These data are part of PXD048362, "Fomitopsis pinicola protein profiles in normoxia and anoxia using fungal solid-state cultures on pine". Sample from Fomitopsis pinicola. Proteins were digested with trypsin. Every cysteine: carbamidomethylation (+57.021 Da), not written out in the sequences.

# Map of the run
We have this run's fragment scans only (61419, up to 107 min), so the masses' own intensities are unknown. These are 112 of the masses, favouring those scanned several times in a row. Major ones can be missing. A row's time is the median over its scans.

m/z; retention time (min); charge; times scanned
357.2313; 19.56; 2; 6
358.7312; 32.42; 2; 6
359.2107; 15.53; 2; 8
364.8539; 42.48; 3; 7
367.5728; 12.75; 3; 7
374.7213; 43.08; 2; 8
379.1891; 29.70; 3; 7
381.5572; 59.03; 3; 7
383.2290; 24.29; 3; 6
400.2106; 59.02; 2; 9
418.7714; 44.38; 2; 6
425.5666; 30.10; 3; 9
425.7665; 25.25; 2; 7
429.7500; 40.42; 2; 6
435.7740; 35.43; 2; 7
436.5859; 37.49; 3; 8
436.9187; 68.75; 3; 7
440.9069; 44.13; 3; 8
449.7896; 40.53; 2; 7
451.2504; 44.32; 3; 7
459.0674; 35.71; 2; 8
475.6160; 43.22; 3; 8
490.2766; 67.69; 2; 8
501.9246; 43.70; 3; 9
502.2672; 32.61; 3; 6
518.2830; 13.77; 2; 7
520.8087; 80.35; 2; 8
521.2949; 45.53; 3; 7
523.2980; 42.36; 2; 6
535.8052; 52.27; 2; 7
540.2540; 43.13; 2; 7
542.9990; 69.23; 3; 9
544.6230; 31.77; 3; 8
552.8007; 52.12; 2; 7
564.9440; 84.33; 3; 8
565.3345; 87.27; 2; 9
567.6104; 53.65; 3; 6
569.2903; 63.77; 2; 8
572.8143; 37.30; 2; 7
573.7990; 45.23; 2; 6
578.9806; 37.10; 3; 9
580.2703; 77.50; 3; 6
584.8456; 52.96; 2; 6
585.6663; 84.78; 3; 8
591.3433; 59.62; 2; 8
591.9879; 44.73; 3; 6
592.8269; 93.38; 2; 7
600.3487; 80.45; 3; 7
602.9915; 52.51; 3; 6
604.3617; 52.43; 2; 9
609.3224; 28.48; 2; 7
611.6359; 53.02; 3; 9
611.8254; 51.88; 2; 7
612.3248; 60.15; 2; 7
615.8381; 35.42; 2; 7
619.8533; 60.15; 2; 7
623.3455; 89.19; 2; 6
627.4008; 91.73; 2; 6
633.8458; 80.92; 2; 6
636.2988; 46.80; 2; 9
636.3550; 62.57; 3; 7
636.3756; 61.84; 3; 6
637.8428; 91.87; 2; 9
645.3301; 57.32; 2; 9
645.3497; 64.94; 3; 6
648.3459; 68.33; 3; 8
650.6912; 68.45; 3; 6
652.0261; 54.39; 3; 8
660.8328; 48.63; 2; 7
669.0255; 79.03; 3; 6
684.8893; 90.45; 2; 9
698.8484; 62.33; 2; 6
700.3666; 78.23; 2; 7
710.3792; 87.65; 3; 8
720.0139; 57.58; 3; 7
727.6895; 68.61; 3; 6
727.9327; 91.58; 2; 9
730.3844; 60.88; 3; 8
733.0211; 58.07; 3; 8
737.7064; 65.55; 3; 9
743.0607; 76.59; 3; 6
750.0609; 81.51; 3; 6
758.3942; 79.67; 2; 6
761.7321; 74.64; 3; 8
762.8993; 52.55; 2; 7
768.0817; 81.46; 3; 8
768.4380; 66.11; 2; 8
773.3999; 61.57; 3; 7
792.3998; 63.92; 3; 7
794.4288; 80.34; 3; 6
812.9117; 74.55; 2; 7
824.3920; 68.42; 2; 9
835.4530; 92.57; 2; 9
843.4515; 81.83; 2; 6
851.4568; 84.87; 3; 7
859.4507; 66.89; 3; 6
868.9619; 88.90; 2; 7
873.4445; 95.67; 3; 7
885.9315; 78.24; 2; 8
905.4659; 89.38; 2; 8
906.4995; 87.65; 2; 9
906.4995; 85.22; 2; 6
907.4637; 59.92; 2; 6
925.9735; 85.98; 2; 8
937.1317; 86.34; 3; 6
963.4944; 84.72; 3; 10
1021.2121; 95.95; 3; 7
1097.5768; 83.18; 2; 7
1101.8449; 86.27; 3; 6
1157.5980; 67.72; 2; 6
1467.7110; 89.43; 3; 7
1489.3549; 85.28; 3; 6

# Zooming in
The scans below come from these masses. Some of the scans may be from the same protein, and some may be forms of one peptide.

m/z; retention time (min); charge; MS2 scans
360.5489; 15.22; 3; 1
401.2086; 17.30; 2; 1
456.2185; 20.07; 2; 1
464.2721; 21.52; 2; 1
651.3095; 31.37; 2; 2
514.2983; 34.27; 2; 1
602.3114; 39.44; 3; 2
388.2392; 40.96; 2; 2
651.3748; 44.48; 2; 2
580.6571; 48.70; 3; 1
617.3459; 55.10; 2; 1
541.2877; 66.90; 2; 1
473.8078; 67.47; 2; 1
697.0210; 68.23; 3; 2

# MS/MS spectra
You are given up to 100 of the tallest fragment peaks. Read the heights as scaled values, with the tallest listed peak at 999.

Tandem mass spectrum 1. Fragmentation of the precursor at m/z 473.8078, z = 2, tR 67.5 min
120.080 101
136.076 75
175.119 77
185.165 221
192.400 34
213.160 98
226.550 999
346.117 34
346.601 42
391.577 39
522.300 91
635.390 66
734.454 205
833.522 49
Proposed peptide: LVVLYALR
Estimated confidence: 99%
From: Sec1-like protein (DAEQUDRAFT_719015, A0A165KZ49, Daedalea quercina)
Assignments:
- 136.076: Imm-Y
- 175.119: y1
- 185.165: a2
- 213.160: b2
- 522.300: y4
- 635.390: y5
- 734.454: y6
- 833.522: y7

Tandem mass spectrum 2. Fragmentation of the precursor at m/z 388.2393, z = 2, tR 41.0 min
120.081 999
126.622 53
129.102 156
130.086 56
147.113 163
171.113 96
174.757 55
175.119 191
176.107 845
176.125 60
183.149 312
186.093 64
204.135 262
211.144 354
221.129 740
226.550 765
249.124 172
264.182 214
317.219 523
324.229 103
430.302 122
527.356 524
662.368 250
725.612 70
Proposed peptide: FTPILGK
Estimated confidence: 99%
From: FAD dependent oxidoreductase domain-containing protein (FOMPIDRAFT_1030038, S8E7N8, Fomitopsis schrenkii)
Assignments:
- 120.081: Imm-F
- 129.102: y1-H2O
- 130.086: y1-NH3
- 147.113: y1
- 171.113: int. LG
- 183.149: int. PI-CO
- 204.135: y2
- 211.144: int. PI
- 221.129: a2
- 249.124: b2
- 264.182: y5^2
- 317.219: y3
- 324.229: int. PIL
- 430.302: y4
- 527.356: y5

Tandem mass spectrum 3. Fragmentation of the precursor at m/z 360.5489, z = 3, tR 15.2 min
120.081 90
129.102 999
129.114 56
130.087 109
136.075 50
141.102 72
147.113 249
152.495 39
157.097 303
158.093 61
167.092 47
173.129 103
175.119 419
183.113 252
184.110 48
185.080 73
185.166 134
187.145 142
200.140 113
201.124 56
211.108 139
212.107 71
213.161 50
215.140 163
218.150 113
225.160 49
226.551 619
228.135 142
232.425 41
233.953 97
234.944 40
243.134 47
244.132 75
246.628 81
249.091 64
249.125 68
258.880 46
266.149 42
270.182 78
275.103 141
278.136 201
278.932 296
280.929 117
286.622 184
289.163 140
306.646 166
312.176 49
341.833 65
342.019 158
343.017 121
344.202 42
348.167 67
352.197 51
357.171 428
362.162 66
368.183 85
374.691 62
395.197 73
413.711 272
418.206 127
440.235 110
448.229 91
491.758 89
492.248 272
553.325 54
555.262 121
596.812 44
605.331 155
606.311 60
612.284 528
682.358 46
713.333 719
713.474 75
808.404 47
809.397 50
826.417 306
Proposed peptide: KLGVEIQHR
Estimated confidence: 80%
From: Sec1-like protein (DAEQUDRAFT_719015, A0A165KZ49, Daedalea quercina), if the peptide is right
Assignments:
- 129.114: Imm-R
- 141.102: b3-H2O^2
- 158.093: y1-NH3
- 175.119: y1
- 212.107: y3-NH3^2
- 225.160: b2-NH3
- 312.176: y2
- 440.235: y3
- 553.325: y4
- 682.358: y5
Apparently also in the isolation window: VGVLTGHENR/3 at m/z 361.20, with b2 157.097, y2 289.163, y3 418.206, y4 555.262, y5 612.284, y6 713.333, y7 826.417

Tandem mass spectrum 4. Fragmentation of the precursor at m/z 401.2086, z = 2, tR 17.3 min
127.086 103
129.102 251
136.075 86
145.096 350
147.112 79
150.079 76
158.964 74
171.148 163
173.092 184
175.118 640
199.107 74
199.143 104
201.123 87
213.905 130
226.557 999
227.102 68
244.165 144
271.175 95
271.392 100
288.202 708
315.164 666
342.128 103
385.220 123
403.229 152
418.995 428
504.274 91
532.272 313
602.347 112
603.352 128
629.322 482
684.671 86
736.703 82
Proposed peptide: ATPEDLR
Estimated confidence: 90%
From: FAD dependent oxidoreductase domain-containing protein (FOMPIDRAFT_1030038, S8E7N8, Fomitopsis schrenkii)
Assignments:
- 145.096: a2
- 173.092: b2
- 175.118: y1
- 199.107: int. TP
- 227.102: int. PE
- 271.175: y2-NH3
- 288.202: y2
- 315.164: y5^2
- 342.128: int. PED
- 385.220: y3-H2O
- 403.229: y3
- 532.272: y4
- 629.322: y5

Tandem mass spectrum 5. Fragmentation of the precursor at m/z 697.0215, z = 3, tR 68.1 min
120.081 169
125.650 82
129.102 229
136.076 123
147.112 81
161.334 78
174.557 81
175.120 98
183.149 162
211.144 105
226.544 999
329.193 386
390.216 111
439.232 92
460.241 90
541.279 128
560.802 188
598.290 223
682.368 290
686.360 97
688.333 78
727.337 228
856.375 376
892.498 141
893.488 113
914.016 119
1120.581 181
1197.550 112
Proposed peptide: WRPELPLGNGLEEGPDGPR
Estimated confidence: 99%
From: FAD dependent oxidoreductase domain-containing protein (FOMPIDRAFT_1030038, S8E7N8, Fomitopsis schrenkii)
Assignments:
- 175.120: y1
- 183.149: int. LP-CO
- 211.144: int. LP
- 329.193: y3
- 390.216: b6^2
- 439.232: int. PLGNG
- 541.279: y5
- 560.802: b10^2
- 598.290: y6
- 682.368: b5
- 727.337: y7
- 856.375: y8
- 892.498: b7
- 1120.581: b10
- 1197.550: y12

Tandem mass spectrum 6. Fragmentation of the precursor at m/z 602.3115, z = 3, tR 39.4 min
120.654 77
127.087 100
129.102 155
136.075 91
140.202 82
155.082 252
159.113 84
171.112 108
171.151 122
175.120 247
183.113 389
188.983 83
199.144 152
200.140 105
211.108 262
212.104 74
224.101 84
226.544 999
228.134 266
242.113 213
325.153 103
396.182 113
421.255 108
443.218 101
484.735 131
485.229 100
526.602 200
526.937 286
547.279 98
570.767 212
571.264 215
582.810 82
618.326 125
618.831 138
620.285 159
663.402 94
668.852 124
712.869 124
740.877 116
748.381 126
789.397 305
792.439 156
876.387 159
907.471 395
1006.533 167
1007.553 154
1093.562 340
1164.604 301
Proposed peptide: LNPGSTAASVDENKVFR
Estimated confidence: 99%
From: FAD dependent oxidoreductase domain-containing protein (FOMPIDRAFT_1030038, S8E7N8, Fomitopsis schrenkii)
Assignments:
- 175.120: y1
- 200.140: a2
- 211.108: b2-NH3
- 228.134: b2
- 242.113: int. PGS
- 421.255: y3
- 526.602: y15^3
- 526.937: y15^3 iso1
- 547.279: y9^2
- 582.810: y10^2
- 618.326: y11^2
- 618.831: y11^2 iso1
- 663.402: y5
- 668.852: y12^2
- 740.877: y14^2
- 789.397: y15^2
- 792.439: y6
- 907.471: y7
- 1006.533: y8
- 1093.562: y9
- 1164.604: y10

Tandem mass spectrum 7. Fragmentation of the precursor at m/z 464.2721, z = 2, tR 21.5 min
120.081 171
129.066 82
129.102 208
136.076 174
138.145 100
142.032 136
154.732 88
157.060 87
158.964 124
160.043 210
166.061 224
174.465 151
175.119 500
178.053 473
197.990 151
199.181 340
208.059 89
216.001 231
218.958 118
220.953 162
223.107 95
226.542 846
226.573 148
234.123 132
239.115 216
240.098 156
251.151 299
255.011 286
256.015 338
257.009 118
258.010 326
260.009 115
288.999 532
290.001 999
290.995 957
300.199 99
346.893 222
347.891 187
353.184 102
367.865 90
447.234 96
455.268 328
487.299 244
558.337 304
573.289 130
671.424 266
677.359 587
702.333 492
Proposed peptide: QQLAAIQR
Estimated confidence: 85%
From: Lon protease homolog (FOMPIDRAFT_1128714, S8DXI6, Fomitopsis schrenkii)
Assignments:
- 175.119: y1
- 239.115: b2-H2O
- 240.098: b2-NH3
- 353.184: b3-NH3
- 455.268: p-H2O^2
- 487.299: y4
- 558.337: y5
- 671.424: y6

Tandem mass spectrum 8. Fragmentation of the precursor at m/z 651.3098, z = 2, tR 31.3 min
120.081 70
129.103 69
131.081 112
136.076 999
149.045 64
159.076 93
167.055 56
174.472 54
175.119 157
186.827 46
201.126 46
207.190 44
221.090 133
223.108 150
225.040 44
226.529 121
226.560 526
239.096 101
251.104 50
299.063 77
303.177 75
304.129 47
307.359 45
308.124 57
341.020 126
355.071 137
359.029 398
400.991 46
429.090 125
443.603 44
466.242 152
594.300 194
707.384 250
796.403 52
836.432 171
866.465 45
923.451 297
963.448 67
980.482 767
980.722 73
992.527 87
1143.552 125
Proposed peptide: ASYGSELQYQR
Estimated confidence: 99%
From: FAD dependent oxidoreductase domain-containing protein (FOMPIDRAFT_1030038, S8E7N8, Fomitopsis schrenkii)
Assignments:
- 131.081: a2
- 136.076: Imm-Y
- 159.076: b2
- 175.119: y1
- 223.108: int. SY-CO
- 251.104: int. SY
- 303.177: y2
- 304.129: b3-H2O
- 308.124: int. SYG
- 466.242: y3
- 594.300: y4
- 707.384: y5
- 836.432: y6
- 923.451: y7
- 963.448: y8-NH3
- 980.482: y8
- 1143.552: y9

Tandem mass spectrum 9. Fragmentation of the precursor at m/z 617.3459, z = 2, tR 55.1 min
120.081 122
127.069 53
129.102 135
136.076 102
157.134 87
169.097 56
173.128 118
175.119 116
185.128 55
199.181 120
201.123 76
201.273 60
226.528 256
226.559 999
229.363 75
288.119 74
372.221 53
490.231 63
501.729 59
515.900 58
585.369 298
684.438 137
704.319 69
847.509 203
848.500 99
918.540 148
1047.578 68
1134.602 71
Proposed peptide: VSEAYVPTLVR
Estimated confidence: 99%
From: Uncharacterized protein (FOMPIDRAFT_1025605, S8DTA6, Fomitopsis schrenkii)
Assignments:
- 136.076: Imm-Y
- 169.097: b2-H2O
- 175.119: y1
- 288.119: int. SEA
- 585.369: y5
- 684.438: y6
- 847.509: y7
- 918.540: y8
- 1047.578: y9
- 1134.602: y10

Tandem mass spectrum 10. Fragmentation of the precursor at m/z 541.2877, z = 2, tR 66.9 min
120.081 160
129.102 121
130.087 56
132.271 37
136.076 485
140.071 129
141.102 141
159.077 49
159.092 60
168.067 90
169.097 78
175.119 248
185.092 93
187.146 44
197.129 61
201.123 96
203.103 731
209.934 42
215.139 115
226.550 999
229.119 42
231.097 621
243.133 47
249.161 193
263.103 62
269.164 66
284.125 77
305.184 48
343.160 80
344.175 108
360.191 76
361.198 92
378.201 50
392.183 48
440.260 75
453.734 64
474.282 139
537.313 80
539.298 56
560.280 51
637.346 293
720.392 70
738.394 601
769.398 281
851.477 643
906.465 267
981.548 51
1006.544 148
Proposed peptide: TELTYLWR
Estimated confidence: 99%
From: FAD dependent oxidoreductase domain-containing protein (FOMPIDRAFT_1030038, S8E7N8, Fomitopsis schrenkii)
Assignments:
- 136.076: Imm-Y
- 159.092: Imm-W
- 175.119: y1
- 187.146: int. LT-CO
- 197.129: int. LT-H2O
- 203.103: a2
- 215.139: int. LT
- 231.097: b2
- 243.133: int. EL
- 344.175: y2-NH3
- 360.191: int. LTY-H2O
- 361.198: y2
- 378.201: int. LTY
- 474.282: y3
- 637.346: y4
- 738.394: y5
- 851.477: y6

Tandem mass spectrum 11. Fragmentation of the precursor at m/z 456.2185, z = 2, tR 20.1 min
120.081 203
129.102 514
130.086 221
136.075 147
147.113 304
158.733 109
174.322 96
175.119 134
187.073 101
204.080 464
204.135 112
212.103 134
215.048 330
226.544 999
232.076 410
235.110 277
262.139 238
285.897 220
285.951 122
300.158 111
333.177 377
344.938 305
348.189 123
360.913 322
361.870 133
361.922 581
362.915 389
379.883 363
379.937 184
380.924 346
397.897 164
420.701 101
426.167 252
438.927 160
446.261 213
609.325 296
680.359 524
Proposed peptide: ACAYLADK
Estimated confidence: 99%
From: FAD dependent oxidoreductase domain-containing protein (FOMPIDRAFT_1030038, S8E7N8, Fomitopsis schrenkii)
Assignments:
- 129.102: y1-H2O
- 130.086: y1-NH3
- 136.075: Imm-Y
- 147.113: y1
- 204.080: a2
- 232.076: b2
- 262.139: y2
- 300.158: int. LAD
- 333.177: y3
- 348.189: int. AYL
- 420.701: y7^2
- 446.261: y4
- 609.325: y5
- 680.359: y6

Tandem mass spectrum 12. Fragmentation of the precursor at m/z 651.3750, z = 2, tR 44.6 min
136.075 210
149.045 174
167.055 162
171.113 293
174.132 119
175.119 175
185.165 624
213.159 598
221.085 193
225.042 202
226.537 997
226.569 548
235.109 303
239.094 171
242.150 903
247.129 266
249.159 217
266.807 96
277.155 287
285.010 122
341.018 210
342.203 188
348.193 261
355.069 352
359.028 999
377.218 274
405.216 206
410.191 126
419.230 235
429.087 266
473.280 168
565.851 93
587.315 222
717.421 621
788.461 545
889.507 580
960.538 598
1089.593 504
Proposed peptide: VLEATAGSVVTVR
Estimated confidence: 99%
From: FAD dependent oxidoreductase domain-containing protein (FOMPIDRAFT_1030038, S8E7N8, Fomitopsis schrenkii)
Assignments:
- 175.119: y1
- 185.165: a2
- 213.159: b2
- 342.203: b3
- 717.421: y7
- 788.461: y8
- 889.507: y9
- 960.538: y10
- 1089.593: y11

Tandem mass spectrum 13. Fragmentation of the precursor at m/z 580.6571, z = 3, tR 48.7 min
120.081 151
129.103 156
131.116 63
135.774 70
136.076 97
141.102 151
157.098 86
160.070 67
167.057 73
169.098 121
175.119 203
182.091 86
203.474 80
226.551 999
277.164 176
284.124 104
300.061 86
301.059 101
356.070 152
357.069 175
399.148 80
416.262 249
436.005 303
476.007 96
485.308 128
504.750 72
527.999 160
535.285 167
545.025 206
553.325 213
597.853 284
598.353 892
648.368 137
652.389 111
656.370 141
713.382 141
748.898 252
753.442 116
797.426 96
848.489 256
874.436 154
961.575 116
Proposed peptide: DTQRPYLLTVHGLAR
Estimated confidence: 90%
From: Lon protease homolog (FOMPIDRAFT_1128714, S8DXI6, Fomitopsis schrenkii)
Assignments:
- 136.076: Imm-Y
- 175.119: y1
- 277.164: y5^2
- 416.262: y4
- 553.325: y5
- 652.389: y6
- 753.442: y7
- 874.436: b7

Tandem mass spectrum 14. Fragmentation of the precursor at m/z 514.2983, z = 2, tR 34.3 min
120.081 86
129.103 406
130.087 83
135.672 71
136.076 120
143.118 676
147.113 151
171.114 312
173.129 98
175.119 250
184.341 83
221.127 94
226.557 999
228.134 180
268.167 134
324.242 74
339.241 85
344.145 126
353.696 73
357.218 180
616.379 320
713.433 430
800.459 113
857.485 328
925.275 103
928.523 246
Proposed peptide: VAGSPTINLR
Estimated confidence: 99%
From: Actin-crosslinking protein (DAEQUDRAFT_728179, A0A165PFD8, Daedalea quercina)
Assignments:
- 143.118: a2
- 171.114: b2
- 175.119: y1
- 228.134: b3
- 357.218: y6^2
- 616.379: y5
- 713.433: y6
- 800.459: y7
- 857.485: y8
- 928.523: y9

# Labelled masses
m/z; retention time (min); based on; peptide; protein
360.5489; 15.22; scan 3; KLGVEIQHR (uncertain); Sec1-like protein (A0A165KZ49), if the peptide is right
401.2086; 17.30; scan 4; ATPEDLR; FAD dependent oxidoreductase domain-containing protein (S8E7N8)
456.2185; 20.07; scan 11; ACAYLADK; FAD dependent oxidoreductase domain-containing protein (S8E7N8)
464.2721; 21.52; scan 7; QQLAAIQR; Lon protease homolog (S8DXI6)
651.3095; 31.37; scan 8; ASYGSELQYQR; FAD dependent oxidoreductase domain-containing protein (S8E7N8)
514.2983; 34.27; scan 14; VAGSPTINLR; Actin-crosslinking protein (A0A165PFD8)
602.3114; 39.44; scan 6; LNPGSTAASVDENKVFR; FAD dependent oxidoreductase domain-containing protein (S8E7N8)
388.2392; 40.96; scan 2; FTPILGK; FAD dependent oxidoreductase domain-containing protein (S8E7N8)
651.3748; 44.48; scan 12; VLEATAGSVVTVR; FAD dependent oxidoreductase domain-containing protein (S8E7N8)
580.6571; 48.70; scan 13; DTQRPYLLTVHGLAR; Lon protease homolog (S8DXI6)
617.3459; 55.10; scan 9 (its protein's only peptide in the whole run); VSEAYVPTLVR; Uncharacterized protein (S8DTA6) (rests on one peptide)
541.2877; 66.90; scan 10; TELTYLWR; FAD dependent oxidoreductase domain-containing protein (S8E7N8)
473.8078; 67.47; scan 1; LVVLYALR; Sec1-like protein (A0A165KZ49)
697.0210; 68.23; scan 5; WRPELPLGNGLEEGPDGPR; FAD dependent oxidoreductase domain-containing protein (S8E7N8)

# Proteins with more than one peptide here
- Scans 2, 4, 5, 6, 8, 10, 11 and 12: 8 peptides of FAD dependent oxidoreductase domain-containing protein (FOMPIDRAFT_1030038, S8E7N8, Fomitopsis schrenkii). These scans cover residues 49-76, 184-191, 256-268, 420-426, 438-464 and 472-478 of its 488 residues.
- Scans 7 and 13: 2 peptides of Lon protease homolog (FOMPIDRAFT_1128714, S8DXI6, Fomitopsis schrenkii). These scans cover residues 83-97 and 244-251 of its 926 residues.